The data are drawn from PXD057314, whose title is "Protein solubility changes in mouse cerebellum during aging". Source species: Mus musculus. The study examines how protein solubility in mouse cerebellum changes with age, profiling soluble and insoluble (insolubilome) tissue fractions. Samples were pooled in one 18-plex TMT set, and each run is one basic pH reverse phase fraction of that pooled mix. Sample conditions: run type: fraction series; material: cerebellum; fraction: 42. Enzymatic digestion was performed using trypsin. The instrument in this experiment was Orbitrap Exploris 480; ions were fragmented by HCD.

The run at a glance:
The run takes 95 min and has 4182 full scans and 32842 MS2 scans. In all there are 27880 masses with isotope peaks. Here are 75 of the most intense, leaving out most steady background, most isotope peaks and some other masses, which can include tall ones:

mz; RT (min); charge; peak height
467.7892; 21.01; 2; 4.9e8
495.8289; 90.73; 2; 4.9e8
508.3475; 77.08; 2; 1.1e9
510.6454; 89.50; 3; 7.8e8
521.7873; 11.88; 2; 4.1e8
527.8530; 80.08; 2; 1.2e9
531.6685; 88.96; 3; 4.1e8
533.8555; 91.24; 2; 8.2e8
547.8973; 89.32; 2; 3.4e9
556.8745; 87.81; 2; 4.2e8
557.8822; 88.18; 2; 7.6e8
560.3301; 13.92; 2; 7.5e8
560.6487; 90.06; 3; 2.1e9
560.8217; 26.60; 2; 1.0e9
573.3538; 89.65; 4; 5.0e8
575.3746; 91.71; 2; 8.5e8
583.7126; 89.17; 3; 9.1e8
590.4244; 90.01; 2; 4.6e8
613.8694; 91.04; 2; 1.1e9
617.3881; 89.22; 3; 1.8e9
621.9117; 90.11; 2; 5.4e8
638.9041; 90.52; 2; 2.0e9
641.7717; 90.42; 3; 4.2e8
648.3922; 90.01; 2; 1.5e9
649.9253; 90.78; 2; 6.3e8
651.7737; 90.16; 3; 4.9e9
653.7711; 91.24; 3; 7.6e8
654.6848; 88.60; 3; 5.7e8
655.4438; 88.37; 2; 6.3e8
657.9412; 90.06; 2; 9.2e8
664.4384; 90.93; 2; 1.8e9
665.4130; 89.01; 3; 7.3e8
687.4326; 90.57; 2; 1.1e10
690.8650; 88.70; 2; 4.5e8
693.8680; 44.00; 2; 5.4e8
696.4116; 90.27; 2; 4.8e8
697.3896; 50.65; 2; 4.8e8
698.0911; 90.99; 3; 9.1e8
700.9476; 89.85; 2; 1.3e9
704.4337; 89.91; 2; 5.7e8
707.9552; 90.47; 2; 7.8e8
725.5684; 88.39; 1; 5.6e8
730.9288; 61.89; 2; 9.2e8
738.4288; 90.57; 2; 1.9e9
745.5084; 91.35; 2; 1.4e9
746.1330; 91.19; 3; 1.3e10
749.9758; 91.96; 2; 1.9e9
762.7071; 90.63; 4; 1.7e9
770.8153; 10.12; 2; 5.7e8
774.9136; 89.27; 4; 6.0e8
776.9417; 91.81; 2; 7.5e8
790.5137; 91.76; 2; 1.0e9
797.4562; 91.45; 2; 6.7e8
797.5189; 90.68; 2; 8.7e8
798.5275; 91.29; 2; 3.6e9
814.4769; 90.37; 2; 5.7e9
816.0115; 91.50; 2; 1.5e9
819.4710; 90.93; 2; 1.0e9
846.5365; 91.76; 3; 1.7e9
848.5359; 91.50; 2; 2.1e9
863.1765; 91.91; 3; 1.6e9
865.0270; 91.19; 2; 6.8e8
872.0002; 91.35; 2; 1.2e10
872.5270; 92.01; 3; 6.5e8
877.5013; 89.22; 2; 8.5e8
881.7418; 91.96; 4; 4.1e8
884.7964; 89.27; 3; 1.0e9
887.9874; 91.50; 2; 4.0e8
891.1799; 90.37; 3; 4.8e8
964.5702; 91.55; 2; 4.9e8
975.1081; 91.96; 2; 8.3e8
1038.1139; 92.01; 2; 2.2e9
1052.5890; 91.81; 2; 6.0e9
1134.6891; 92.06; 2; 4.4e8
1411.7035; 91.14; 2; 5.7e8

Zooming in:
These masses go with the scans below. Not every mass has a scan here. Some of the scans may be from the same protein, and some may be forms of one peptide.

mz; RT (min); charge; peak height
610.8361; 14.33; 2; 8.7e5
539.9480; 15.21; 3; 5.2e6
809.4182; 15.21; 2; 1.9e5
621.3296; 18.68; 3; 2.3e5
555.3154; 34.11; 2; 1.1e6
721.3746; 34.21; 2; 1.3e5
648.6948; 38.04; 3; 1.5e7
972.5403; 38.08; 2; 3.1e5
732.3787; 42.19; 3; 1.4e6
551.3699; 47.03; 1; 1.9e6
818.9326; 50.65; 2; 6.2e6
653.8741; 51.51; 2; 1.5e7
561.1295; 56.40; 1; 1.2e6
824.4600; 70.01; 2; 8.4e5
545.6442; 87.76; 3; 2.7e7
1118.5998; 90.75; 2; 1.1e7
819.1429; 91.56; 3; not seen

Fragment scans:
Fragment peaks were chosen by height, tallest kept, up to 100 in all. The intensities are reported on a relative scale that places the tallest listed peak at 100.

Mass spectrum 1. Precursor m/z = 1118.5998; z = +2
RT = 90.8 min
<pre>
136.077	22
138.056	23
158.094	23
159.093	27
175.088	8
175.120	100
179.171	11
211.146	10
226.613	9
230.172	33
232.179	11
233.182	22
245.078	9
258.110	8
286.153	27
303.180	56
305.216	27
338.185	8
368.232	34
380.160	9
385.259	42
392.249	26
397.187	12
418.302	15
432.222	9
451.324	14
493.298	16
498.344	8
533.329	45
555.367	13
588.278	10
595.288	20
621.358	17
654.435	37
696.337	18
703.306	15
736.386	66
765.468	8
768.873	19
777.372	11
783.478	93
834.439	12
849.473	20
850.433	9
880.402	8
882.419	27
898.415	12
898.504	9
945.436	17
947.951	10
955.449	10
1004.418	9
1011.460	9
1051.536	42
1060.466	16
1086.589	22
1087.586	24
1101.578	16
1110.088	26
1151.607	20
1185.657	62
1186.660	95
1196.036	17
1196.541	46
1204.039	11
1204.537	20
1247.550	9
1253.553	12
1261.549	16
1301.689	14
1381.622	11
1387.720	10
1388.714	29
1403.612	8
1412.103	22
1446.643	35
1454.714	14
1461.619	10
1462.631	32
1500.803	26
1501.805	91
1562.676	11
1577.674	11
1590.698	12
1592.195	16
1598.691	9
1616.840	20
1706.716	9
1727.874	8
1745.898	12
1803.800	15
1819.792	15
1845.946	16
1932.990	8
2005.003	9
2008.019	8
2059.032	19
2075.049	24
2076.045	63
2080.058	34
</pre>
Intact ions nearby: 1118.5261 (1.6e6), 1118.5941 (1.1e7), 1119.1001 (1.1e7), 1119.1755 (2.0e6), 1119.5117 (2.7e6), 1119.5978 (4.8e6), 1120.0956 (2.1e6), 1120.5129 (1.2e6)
Explained peaks:
- 175.12: y1 +R
- 385.26: y3 +PL
- 498.34: y4 +I
- 555.37: y5 +G
- 654.44: y6 +V
- 783.48: y7 +E
- 898.50: y8 +D
- 1086.59: y10 +ST
- 1185.66: y11 +V
- 1387.72: y13 +SD
- 1500.80: y14 +L
- 392.25: b1 +(tmtpro)-S
- 493.30: b2 +T
- 621.36: b3 +Q
- 736.39: b4 +D
- 849.47: b5 +L
- 1051.54: b7 +SD
- 158.09: y1-NH3
- 368.23: y3-NH3
- 765.47: y7-H2O
- 1110.09: p-NH3++
- 305.22: tag ion
- 1087.59: y10 13C
Best match: (tmtpro)-STQDLSDVSTDEVGIPLR
Probability: 0.99
Other possibilities: none close
Protein: Sorbin and SH3 domain containing 1 (Sorbs1, A0A286YCI8)

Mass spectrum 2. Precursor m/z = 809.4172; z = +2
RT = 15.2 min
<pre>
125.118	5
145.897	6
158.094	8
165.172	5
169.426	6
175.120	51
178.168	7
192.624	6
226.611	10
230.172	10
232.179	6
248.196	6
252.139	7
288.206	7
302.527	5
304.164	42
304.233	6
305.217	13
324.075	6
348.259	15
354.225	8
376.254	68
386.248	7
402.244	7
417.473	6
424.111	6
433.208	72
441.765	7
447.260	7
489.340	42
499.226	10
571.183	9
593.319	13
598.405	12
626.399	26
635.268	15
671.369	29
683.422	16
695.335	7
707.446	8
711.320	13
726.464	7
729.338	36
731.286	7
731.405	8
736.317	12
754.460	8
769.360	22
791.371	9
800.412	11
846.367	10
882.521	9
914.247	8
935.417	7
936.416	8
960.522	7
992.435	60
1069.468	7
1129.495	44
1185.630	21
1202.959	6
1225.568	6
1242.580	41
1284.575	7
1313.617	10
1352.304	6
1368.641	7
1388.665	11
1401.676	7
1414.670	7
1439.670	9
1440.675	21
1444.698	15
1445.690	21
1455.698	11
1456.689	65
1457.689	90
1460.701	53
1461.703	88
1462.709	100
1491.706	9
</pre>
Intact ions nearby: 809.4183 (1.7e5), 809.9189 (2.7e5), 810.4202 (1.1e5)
Explained peaks:
- 175.12: y1 +R
- 304.16: y2 +E
- 433.21: y3 +E
- 635.27: y5 +SD
- 736.32: y6 +T
- 935.42: y8 +AQ
- 992.44: y9 +G
- 1129.50: y10 +H
- 1242.58: y11 +L
- 376.25: b1 +(tmtpro)-A
- 489.34: b2 +L
- 626.40: b3 +H
- 683.42: b4 +G
- 754.46: b5 +A
- 882.52: b6 +Q
- 441.77: b6++
- 1185.63: b9 +TSD
- 593.32: b9++
- 158.09: y1-NH3
- 846.37: y7-H2O
- 348.26: a1
- 598.41: a3
- 726.46: a5
- 800.41: p-H2O++
- 305.22: tag ion
- 936.42: y8 13C
Best match: (tmtpro)-ALHGAQTSDEER
Probability: 0.99
Other possibilities: none close
Protein: SRA stem-loop-interacting RNA-binding protein, mitochondrial (Slirp, Q9D8T7)

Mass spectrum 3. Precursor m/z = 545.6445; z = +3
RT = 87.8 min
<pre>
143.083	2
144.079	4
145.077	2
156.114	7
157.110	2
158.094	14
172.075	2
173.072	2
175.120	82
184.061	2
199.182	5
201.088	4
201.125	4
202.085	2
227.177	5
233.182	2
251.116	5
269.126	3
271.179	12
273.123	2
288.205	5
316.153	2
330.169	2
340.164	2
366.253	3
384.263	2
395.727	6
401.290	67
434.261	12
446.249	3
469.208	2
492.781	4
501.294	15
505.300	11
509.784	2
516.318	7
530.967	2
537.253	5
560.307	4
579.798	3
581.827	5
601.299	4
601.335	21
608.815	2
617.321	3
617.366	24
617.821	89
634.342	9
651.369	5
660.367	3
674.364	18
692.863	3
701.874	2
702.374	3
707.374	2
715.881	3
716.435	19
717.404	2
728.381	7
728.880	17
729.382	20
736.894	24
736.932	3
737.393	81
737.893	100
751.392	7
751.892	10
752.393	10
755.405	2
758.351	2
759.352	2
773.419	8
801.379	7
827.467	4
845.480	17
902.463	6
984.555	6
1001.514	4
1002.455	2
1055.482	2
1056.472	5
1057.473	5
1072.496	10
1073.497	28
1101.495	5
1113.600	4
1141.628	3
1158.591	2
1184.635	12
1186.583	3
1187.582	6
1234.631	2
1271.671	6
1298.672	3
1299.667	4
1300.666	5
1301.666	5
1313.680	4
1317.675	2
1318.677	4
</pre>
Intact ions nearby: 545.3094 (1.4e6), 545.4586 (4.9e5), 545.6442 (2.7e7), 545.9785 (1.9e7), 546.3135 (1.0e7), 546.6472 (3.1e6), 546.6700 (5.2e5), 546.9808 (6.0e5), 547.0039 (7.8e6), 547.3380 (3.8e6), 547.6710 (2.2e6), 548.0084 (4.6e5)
Explained peaks:
- 175.12: y1 +R
- 288.21: y2 +L
- 401.29: y3 +L
- 516.32: y4 +D
- 617.37: y5 +T
- 716.44: y6 +V
- 845.48: y7 +E
- 501.29: y8++ +R
- 601.34: y10++ +AE
- 434.26: b1 +(tmtpro)-E
- 505.30: b2 +A
- 634.34: b3 +E
- 395.73: b4++ +R
- 509.78: b6++ +EV
- 560.31: b7++ +T
- 1234.63: b8 +D
- 617.82: b8++
- 674.36: b9++ +L
- 157.11: y1-H2O
- 158.09: y1-NH3
- 271.18: y2-NH3
- 384.26: y3-NH3
- 827.47: y7-H2O
- 984.56: y8-NH3
- 492.78: y8-NH3++
- 1113.60: y9-NH3
- 1184.64: y10-NH3
- 773.42: b4-NH3
- 902.46: b5-NH3
- 608.82: b8-H2O++
- 199.18: int(LL-CO)
- 201.09: int(AE)
- 201.13: int(VT)
- 227.18: int(LL)
- 316.15: int(VTD)
- 330.17: int(EVT)
Best match: (tmtpro)-EAEREVTDLLR
Probability: 0.99
Other possibilities: none close
Protein: Laminin subunit gamma-1 (Lamc1, P02468)

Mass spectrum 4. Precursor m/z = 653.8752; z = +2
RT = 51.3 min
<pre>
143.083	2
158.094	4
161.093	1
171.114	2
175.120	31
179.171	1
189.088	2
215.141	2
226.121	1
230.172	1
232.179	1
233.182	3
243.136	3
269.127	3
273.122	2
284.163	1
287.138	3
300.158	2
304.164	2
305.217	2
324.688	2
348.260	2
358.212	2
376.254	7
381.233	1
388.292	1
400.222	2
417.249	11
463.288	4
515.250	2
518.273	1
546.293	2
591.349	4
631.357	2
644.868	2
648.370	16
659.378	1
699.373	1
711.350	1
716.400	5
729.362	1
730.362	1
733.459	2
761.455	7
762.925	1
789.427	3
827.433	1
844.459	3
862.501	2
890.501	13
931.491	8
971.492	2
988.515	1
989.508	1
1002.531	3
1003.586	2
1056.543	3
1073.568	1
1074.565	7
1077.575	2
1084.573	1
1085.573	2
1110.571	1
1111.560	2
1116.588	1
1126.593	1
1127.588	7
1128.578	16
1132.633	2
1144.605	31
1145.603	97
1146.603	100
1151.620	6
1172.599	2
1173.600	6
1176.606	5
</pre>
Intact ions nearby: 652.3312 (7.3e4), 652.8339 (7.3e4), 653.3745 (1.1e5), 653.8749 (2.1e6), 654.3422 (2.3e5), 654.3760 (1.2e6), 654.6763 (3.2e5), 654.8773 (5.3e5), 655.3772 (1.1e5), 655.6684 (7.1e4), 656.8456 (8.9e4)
Explained peaks:
- 175.12: y1 +R
- 304.16: y2 +E
- 417.25: y3 +L
- 546.29: y4 +E
- 659.38: y5 +L
- 716.40: y6 +G
- 844.46: y7 +Q
- 931.49: y8 +S
- 376.25: b1 +(tmtpro)-A
- 463.29: b2 +S
- 591.35: b3 +Q
- 648.37: b4 +G
- 761.46: b5 +L
- 890.50: b6 +E
- 1003.59: b7 +L
- 1132.63: b8 +E
- 158.09: y1-NH3
- 287.14: y2-NH3
- 400.22: y3-NH3
- 699.37: y6-NH3
- 827.43: y7-NH3
- 348.26: a1
- 733.46: a5
- 862.50: a6
- 644.87: p-H2O++
- 273.12: int(SQG)
- 300.16: int(GLE)
- 305.22: tag ion
Best match: (tmtpro)-ASQGLELER
Probability: 0.99
Other possibilities: none close
Protein: Collagen alpha-1(XVIII) chain (Col18a1, P39061)

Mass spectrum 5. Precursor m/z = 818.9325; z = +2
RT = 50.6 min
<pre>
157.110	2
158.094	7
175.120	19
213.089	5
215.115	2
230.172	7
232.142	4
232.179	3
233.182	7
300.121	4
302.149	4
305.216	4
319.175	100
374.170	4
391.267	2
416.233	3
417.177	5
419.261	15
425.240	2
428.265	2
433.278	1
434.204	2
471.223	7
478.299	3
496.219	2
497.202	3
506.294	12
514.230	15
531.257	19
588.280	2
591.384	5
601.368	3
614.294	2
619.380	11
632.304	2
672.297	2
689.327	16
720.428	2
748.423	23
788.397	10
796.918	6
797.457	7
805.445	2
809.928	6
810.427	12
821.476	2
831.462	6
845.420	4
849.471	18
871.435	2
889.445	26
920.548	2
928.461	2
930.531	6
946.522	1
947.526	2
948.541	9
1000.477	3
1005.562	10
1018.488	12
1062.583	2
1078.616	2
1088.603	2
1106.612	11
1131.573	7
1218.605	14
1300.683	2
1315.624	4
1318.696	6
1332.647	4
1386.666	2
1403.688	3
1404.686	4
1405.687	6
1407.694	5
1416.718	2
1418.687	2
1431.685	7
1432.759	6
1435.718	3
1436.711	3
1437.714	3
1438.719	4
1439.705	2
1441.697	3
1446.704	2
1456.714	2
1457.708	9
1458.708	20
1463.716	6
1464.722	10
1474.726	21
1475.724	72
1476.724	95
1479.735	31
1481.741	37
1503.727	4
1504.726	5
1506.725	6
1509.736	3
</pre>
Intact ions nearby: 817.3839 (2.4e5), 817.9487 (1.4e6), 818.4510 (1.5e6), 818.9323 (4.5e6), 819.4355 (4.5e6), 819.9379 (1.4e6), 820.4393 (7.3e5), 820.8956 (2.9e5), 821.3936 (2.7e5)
Explained peaks:
- 175.12: y1 +R
- 232.14: y2 +G
- 319.18: y3 +S
- 434.20: y4 +D
- 531.26: y5 +P
- 632.30: y6 +T
- 689.33: y7 +G
- 788.40: y8 +V
- 889.45: y9 +T
- 1018.49: y10 +E
- 1131.57: y11 +L
- 1218.61: y12 +S
- 419.26: b1 +(tmtpro)-N
- 506.29: b2 +S
- 619.38: b3 +L
- 748.42: b4 +E
- 849.47: b5 +T
- 948.54: b6 +V
- 1005.56: b7 +G
- 1106.61: b8 +T
- 1318.70: b10 +PD
- 157.11: y1-H2O
- 158.09: y1-NH3
- 215.12: y2-NH3
- 302.15: y3-NH3
- 417.18: y4-NH3
- 514.23: y5-NH3
- 614.29: y6-H2O
- 672.30: y7-NH3
- 871.44: y9-H2O
- 1000.48: y10-H2O
- 601.37: b3-H2O
- 831.46: b5-H2O
- 930.53: b6-H2O
- 1088.60: b8-H2O
- 1300.68: b10-H2O
- 391.27: a1
- 478.30: a2
- 591.38: a3
- 720.43: a4
- 821.48: a5
- 920.55: a6
- 1078.62: a8
- 809.93: p-H2O++
- 810.43: p-NH3++
- 213.09: int(PD)
- 300.12: int(PDS)
- 305.22: tag ion
Best match: (tmtpro)-NSLETVGTPDSGR
Probability: 0.99
Other possibilities: none close
Protein: Synaptotagmin-7 (Syt7, Q9R0N7)

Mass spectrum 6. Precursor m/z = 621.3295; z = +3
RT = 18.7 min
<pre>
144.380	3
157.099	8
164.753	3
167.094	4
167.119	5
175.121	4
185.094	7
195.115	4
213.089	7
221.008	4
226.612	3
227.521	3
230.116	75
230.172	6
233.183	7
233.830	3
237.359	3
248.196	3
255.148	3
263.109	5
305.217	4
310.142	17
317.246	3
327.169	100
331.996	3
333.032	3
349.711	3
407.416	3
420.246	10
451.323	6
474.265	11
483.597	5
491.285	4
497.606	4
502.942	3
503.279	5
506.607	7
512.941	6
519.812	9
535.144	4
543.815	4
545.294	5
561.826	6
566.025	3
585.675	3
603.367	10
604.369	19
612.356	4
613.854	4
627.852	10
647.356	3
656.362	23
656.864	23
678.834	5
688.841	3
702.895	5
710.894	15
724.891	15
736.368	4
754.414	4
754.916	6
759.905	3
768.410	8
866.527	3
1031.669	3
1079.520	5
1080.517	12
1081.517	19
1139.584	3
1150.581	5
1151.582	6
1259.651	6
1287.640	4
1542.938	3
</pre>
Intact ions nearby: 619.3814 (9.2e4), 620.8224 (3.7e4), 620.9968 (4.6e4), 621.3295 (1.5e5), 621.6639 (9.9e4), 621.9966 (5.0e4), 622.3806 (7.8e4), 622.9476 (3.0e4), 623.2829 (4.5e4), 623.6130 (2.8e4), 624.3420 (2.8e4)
Explained peaks:
- 230.12: y2 +PN
- 327.17: y3 +P
- 420.25: b1 +(tmtpro)-D
- 491.29: b2 +A
- 519.81: b4++ +K(tmtpro)D
- 627.85: b6++ +SE
- 656.36: b7++ +G
- 724.89: b8++ +H
- 768.41: b9++ +S
- 213.09: y2-NH3
- 310.14: y3-NH3
- 647.36: b7-H2O++
- 157.10: int(SP-CO)
- 167.12: int(PP-CO)
- 185.09: int(SP)
- 195.12: int(PP)
- 305.22: tag ion
- 656.86: b7++ 13C
Best match: (tmtpro)-DAK(tmtpro)DSEGHSPPN
Probability: 0.99
Other possibilities: none close
Protein: High affinity cGMP-specific 3',5'-cyclic phosphodiesterase 9A (Pde9a, O70628)

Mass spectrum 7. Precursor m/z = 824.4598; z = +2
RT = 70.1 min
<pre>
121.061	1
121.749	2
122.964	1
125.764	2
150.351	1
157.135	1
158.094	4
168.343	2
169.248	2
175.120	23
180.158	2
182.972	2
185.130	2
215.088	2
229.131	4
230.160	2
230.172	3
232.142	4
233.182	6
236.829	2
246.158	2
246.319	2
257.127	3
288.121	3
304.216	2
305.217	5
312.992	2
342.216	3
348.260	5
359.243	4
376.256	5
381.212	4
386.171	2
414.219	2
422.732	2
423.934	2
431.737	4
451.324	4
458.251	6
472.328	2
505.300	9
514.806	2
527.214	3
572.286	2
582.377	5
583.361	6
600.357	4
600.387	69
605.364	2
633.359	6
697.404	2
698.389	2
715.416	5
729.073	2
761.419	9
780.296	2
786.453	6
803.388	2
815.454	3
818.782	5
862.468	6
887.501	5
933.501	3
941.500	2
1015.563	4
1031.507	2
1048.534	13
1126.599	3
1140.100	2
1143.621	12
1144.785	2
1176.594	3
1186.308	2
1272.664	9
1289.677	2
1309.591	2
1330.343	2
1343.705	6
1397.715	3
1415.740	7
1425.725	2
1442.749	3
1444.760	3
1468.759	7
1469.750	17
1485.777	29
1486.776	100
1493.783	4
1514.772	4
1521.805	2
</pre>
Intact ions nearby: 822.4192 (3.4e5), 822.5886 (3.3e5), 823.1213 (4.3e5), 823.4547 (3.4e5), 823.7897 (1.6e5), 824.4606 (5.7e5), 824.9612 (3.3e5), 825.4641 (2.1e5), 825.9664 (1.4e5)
Explained peaks:
- 175.12: y1 +R
- 246.16: y2 +A
- 359.24: y3 +L
- 472.33: y4 +L
- 600.39: y5 +Q
- 715.42: y6 +D
- 786.45: y7 +A
- 887.50: y8 +T
- 1015.56: y9 +Q
- 1143.62: y10 +Q
- 1272.66: y11 +E
- 376.26: b1 +(tmtpro)-A
- 505.30: b2 +E
- 633.36: b3 +Q
- 761.42: b4 +Q
- 862.47: b5 +T
- 933.50: b6 +A
- 1048.53: b7 +D
- 1176.59: b8 +Q
- 1289.68: b9 +L
- 158.09: y1-NH3
- 229.13: y2-NH3
- 342.22: y3-NH3
- 583.36: y5-NH3
- 697.40: y6-H2O
- 698.39: y6-NH3
- 1126.60: y10-NH3
- 1031.51: b7-NH3
- 348.26: a1
- 605.36: a3
- 815.45: p-H2O++
- 157.14: int(LA-CO)
- 185.13: int(LA)
- 257.13: int(QQ)
- 288.12: int(TAD)
- 386.17: int(EQQ)
- 305.22: tag ion
Best match: (tmtpro)-AEQQTADQLLAR
Probability: 0.99
Other possibilities: none close
Protein: Laminin subunit gamma-1 (Lamc1, P02468)

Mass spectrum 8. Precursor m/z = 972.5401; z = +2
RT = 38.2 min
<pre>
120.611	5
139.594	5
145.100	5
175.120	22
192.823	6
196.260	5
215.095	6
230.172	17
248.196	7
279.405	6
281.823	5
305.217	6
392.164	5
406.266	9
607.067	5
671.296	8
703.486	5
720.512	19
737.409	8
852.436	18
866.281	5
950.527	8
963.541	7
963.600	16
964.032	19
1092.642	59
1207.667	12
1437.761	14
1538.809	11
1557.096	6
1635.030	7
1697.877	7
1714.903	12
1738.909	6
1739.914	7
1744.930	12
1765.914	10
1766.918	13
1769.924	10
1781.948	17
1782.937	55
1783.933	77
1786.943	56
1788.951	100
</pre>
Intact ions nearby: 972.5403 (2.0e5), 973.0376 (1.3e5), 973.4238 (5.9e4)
Explained peaks:
- 175.12: y1 +R
- 720.51: y3 +K(tmtpro)L
- 963.60: y5 +NE
- 1092.64: y6 +E
- 1207.67: y7 +D
- 1437.76: y9 +TE
- 1538.81: y10 +T
- 406.27: b1 +(tmtpro)-T
- 737.41: b4 +TTE
- 852.44: b5 +D
- 703.49: y3-NH3
- 963.54: p-H2O++
- 964.03: p-NH3++
- 305.22: tag ion
Best match: (tmtpro)-TTTEDENEK(tmtpro)LR
Probability: 0.99
Other possibilities: none close
Protein: Microtubule cross-linking factor 3 (Mtcl3, Q6NZL0)

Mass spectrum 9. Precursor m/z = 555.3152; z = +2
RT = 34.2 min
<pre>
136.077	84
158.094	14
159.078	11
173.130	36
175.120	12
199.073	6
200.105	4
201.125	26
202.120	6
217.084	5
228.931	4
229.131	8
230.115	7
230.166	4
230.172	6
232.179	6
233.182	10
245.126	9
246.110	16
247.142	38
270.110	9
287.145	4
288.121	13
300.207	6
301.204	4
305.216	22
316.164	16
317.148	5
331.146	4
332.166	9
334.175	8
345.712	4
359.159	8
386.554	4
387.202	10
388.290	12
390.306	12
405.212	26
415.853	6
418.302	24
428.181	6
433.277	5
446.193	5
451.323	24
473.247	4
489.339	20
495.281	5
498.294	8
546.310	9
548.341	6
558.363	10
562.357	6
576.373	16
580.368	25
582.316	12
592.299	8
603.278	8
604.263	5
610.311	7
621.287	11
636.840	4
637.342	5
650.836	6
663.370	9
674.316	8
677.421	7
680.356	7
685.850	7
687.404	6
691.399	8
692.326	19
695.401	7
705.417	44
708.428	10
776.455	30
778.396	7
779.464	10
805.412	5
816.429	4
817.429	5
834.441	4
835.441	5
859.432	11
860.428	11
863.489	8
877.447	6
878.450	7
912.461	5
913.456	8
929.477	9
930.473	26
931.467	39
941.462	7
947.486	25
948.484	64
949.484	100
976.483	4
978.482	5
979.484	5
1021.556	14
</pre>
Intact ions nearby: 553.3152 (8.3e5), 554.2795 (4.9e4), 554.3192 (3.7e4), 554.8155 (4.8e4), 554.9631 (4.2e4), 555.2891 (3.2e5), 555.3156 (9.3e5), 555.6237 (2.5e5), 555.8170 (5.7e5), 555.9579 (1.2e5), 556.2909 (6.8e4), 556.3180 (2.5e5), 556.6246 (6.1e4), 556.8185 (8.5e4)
Explained peaks:
- 175.12: y1 +R
- 405.21: y3 +ET
- 621.29: y5 +TD
- 692.33: y6 +A
- 418.30: b1 +(tmtpro)-I
- 489.34: b2 +A
- 705.42: b4 +TD
- 158.09: y1-NH3
- 387.20: y3-H2O
- 603.28: y5-H2O
- 604.26: y5-NH3
- 674.32: y6-H2O
- 687.40: b4-H2O
- 390.31: a1
- 677.42: a4
- 546.31: p-H2O++
- 305.22: tag ion
Best match: (tmtpro)-IATDETR
Probability: 0.70
Other possibilities: none close

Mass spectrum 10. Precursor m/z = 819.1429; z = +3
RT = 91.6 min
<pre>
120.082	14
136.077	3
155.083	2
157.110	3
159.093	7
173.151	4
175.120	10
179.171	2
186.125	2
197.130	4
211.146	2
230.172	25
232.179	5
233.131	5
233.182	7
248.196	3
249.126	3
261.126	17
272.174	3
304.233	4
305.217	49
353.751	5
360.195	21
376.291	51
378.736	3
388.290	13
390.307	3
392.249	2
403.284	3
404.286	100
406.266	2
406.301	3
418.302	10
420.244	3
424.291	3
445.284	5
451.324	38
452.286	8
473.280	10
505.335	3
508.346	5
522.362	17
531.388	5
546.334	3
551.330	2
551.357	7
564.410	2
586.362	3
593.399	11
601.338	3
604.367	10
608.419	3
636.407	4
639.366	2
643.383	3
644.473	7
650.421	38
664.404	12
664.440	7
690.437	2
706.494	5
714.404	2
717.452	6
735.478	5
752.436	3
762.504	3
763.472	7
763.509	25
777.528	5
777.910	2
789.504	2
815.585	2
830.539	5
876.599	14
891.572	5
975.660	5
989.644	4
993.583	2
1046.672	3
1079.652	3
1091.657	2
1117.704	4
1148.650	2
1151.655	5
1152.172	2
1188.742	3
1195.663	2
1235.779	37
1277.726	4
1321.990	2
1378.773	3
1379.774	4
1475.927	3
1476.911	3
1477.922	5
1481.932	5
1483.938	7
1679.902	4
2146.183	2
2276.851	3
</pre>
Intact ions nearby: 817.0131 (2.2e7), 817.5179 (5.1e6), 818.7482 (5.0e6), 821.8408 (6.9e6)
Explained peaks:
- 451.32: y1 +K(tmtpro)
- 706.49: y3 +VR
- 353.75: y3++
- 1091.66: y7
- 546.33: y7++
- 1277.73: y9 +GE
- 639.37: y9++
- 1378.77: y10 +T
- 452.29: b1 +(tmtpro)-F
- 551.36: b2 +V
- 664.44: b3 +L
- 777.53: b4 +I
- 891.57: b5 +N
- 424.29: a1
- 120.08: immonium F
- 159.09: immonium W
- 305.22: tag ion
- 1379.77: y10 13C
Best match: (tmtpro)-FVLINWTGEGVNDVRK(tmtpro)
Probability: 0.90
Other possibilities: none close
Protein: Drebrin-like protein (Dbnl, Q62418)

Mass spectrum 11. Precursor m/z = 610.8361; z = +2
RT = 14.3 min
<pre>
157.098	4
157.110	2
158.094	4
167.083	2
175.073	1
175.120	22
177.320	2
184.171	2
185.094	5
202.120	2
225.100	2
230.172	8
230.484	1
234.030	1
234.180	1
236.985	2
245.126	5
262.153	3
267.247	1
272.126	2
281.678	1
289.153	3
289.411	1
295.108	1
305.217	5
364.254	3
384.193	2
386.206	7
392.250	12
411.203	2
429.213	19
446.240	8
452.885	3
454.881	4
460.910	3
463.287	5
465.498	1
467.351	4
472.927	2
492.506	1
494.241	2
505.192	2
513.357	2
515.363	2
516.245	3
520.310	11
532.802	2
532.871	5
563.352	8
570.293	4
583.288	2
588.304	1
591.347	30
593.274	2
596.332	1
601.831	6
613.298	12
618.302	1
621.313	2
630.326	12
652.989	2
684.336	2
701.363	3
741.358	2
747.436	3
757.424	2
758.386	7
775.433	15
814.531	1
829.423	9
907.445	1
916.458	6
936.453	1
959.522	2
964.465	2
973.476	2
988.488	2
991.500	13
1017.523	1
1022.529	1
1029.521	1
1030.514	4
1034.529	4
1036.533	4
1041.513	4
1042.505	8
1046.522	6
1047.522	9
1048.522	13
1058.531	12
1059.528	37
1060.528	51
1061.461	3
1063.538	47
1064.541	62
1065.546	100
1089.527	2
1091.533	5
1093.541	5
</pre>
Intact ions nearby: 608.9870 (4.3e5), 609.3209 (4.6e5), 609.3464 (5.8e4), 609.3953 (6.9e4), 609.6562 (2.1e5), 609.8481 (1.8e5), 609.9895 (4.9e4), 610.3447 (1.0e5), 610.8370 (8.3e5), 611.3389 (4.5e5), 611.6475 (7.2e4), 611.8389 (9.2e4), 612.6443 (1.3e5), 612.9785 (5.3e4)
Explained peaks:
- 175.12: y1 +R
- 262.15: y2 +S
- 446.24: y4 +PS
- 630.33: y6 +PS
- 701.36: y7 +A
- 758.39: y8 +G
- 829.42: y9 +A
- 392.25: b1 +(tmtpro)-S
- 463.29: b2 +A
- 520.31: b3 +G
- 591.35: b4 +A
- 775.43: b6 +PS
- 959.52: b8 +PS
- 157.11: y1-H2O
- 158.09: y1-NH3
- 245.13: y2-NH3
- 429.21: y4-NH3
- 516.25: y5-NH3
- 613.30: y6-NH3
- 684.34: y7-NH3
- 741.36: y8-NH3
- 757.42: b6-H2O
- 364.25: a1
- 563.35: a4
- 747.44: a6
- 601.83: p-H2O++
- 272.13: int(SPS)
- 305.22: tag ion
Best match: (tmtpro)-SAGAPSPSSR
Probability: 0.99
Other possibilities: none close
Protein: Drebrin-like protein (Dbnl, Q62418)

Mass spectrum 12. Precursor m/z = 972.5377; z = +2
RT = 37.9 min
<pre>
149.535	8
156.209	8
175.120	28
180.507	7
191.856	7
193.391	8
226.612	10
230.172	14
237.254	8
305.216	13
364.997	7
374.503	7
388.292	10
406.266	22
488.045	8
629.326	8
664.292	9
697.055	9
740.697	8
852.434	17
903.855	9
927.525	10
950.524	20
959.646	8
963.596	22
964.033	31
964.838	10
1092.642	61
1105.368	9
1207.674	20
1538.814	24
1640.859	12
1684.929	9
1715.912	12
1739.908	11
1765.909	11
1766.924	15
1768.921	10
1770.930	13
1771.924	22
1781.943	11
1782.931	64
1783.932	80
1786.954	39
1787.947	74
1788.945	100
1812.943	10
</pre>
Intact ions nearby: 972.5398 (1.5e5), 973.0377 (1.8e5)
Same precursor as scan 8 and at about the same time. Shared peaks include scan 8's b1, b5, y1, y5, y6, y7 and y10.
Explained peaks:
- 175.12: y1 +R
- 963.60: y5
- 1092.64: y6 +E
- 1207.67: y7 +D
- 1538.81: y10 +TTE
- 406.27: b1 +(tmtpro)-T
- 852.43: b5
- 964.03: p-NH3++
- 305.22: tag ion
Best match: (tmtpro)-TTTEDENEK(tmtpro)LR
Probability: 0.99
Other possibilities: none close
Protein: Microtubule cross-linking factor 3 (Mtcl3, Q6NZL0)

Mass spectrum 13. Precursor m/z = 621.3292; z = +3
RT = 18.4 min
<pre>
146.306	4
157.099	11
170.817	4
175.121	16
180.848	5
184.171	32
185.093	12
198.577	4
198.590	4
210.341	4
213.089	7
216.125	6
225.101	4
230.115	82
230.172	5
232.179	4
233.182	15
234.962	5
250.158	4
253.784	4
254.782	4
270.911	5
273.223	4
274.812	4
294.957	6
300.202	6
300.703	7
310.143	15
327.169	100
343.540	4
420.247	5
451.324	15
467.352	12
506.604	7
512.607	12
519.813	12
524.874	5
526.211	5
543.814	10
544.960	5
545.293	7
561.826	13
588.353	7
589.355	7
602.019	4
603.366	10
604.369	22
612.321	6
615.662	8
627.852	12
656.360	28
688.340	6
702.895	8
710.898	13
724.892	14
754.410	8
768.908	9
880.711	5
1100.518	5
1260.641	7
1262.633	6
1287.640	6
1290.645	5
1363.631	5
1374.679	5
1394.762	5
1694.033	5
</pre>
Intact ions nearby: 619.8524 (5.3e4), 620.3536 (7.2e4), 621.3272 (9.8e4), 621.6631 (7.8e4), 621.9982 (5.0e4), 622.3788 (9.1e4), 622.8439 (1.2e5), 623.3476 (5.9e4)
Same precursor as scan 6 and at about the same time. Recurring here: scan 6's b1, b4++, b6++, b7++, b8++, y2 and y3.
Explained peaks:
- 230.12: y2 +PN
- 327.17: y3 +P
- 420.25: b1 +(tmtpro)-D
- 519.81: b4++ +AK(tmtpro)D
- 627.85: b6++ +SE
- 656.36: b7++ +G
- 724.89: b8++ +H
- 213.09: y2-NH3
- 310.14: y3-NH3
- 615.66: p-NH3+++
Best match: (tmtpro)-DAK(tmtpro)DSEGHSPPN
Probability: 0.99
Other possibilities: none close
Protein: High affinity cGMP-specific 3',5'-cyclic phosphodiesterase 9A (Pde9a, O70628)

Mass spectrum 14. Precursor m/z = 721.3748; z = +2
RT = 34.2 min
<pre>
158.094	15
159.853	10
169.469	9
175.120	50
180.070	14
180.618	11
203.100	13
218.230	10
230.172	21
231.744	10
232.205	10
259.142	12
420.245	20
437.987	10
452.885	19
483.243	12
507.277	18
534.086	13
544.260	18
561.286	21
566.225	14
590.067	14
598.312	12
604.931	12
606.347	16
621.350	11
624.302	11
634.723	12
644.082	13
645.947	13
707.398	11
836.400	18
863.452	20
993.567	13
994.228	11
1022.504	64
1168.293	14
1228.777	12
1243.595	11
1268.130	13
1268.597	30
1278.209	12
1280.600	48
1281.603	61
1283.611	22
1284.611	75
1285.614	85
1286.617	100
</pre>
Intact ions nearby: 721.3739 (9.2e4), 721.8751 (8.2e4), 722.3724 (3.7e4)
Explained peaks:
- 175.12: y1 +R
- 561.29: y5
- 836.40: y8 +TSS
- 1022.50: y10 +SV
- 420.25: b1 +(tmtpro)-D
- 507.28: b2 +S
- 606.35: b3 +V
- 707.40: b4 +T
- 158.09: y1-NH3
- 259.14: y2-NH3
- 544.26: y5-NH3
- 863.45: b6-H2O
Best match: (tmtpro)-DSVTSSPGMTR
Probability: 0.99
Other possibilities: none close
Protein: DnaJ homolog subfamily C member 1 (Dnajc1, Q61712)

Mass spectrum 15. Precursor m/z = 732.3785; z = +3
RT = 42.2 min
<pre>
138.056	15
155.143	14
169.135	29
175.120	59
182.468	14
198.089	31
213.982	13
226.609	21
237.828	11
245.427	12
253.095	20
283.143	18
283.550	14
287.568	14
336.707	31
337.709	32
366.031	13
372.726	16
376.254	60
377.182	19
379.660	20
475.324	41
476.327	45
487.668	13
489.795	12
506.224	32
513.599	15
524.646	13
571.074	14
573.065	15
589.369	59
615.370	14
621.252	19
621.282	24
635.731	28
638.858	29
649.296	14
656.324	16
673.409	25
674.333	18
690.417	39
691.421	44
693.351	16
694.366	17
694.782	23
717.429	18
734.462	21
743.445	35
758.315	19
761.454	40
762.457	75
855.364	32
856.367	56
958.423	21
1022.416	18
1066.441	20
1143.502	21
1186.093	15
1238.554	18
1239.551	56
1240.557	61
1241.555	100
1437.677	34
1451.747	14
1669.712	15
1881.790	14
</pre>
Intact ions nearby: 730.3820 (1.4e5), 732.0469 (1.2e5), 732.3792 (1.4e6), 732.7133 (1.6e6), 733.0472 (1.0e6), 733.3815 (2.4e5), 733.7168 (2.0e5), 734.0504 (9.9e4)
Explained peaks:
- 175.12: y1 +R
- 377.18: y3 +SD
- 506.22: y4 +E
- 621.25: y5 +D
- 758.32: y6 +H
- 379.66: y6++
- 855.36: y7 +P
- 1238.55: y11
- 376.25: b1 +(tmtpro)-A
- 475.32: b2 +V
- 589.37: b3 +N
- 690.42: b4 +T
- 761.45: b5 +A
- 743.45: b5-H2O
- 283.14: int(PGQ)
Best match: (tmtpro)-AVNTAPVPGQTPHDESDR
Probability: 0.99
Other possibilities: none close
Protein: Synaptotagmin-7 (Syt7, Q9R0N7)

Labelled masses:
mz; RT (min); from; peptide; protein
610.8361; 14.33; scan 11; (tmtpro)-SAGAPSPSSR; Dbnl
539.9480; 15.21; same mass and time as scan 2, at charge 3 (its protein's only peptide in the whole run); (tmtpro)-ALHGAQTSDEER; Slirp (rests on one peptide)
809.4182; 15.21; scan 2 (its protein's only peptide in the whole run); (tmtpro)-ALHGAQTSDEER; Slirp (rests on one peptide)
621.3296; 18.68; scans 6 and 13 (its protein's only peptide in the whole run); (tmtpro)-DAK(tmtpro)DSEGHSPPN; Pde9a (rests on one peptide)
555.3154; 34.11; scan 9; (tmtpro)-IATDETR (uncertain); -
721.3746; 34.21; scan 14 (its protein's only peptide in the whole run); (tmtpro)-DSVTSSPGMTR; Dnajc1 (rests on one peptide)
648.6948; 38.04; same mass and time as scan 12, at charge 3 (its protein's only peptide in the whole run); (tmtpro)-TTTEDENEK(tmtpro)LR; Mtcl3 (rests on one peptide)
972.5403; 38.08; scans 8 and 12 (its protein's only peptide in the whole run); (tmtpro)-TTTEDENEK(tmtpro)LR; Mtcl3 (rests on one peptide)
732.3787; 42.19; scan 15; (tmtpro)-AVNTAPVPGQTPHDESDR; Syt7
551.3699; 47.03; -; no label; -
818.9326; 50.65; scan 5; (tmtpro)-NSLETVGTPDSGR; Syt7
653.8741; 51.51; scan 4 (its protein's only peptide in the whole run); (tmtpro)-ASQGLELER; Col18a1 (rests on one peptide)
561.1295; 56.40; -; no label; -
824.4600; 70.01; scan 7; (tmtpro)-AEQQTADQLLAR; Lamc1
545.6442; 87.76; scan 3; (tmtpro)-EAEREVTDLLR; Lamc1
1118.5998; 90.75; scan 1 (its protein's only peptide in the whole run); (tmtpro)-STQDLSDVSTDEVGIPLR; Sorbs1 (rests on one peptide)
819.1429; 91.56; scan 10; (tmtpro)-FVLINWTGEGVNDVRK(tmtpro); Dbnl

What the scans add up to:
- Scans 3 and 7: 2 peptides of Laminin subunit gamma-1 (Lamc1, P02468). These scans cover residues 1075-1085 and 1328-1339 of its 1607 residues.
- Scans 5 and 15: 2 peptides of Synaptotagmin-7 (Syt7, Q9R0N7). These scans cover residues 51-63 and 79-96 of its 403 residues.
- Scans 10 and 11: 2 peptides of Drebrin-like protein (Dbnl, Q62418). These scans cover residues 79-94 and 230-239 of its 436 residues.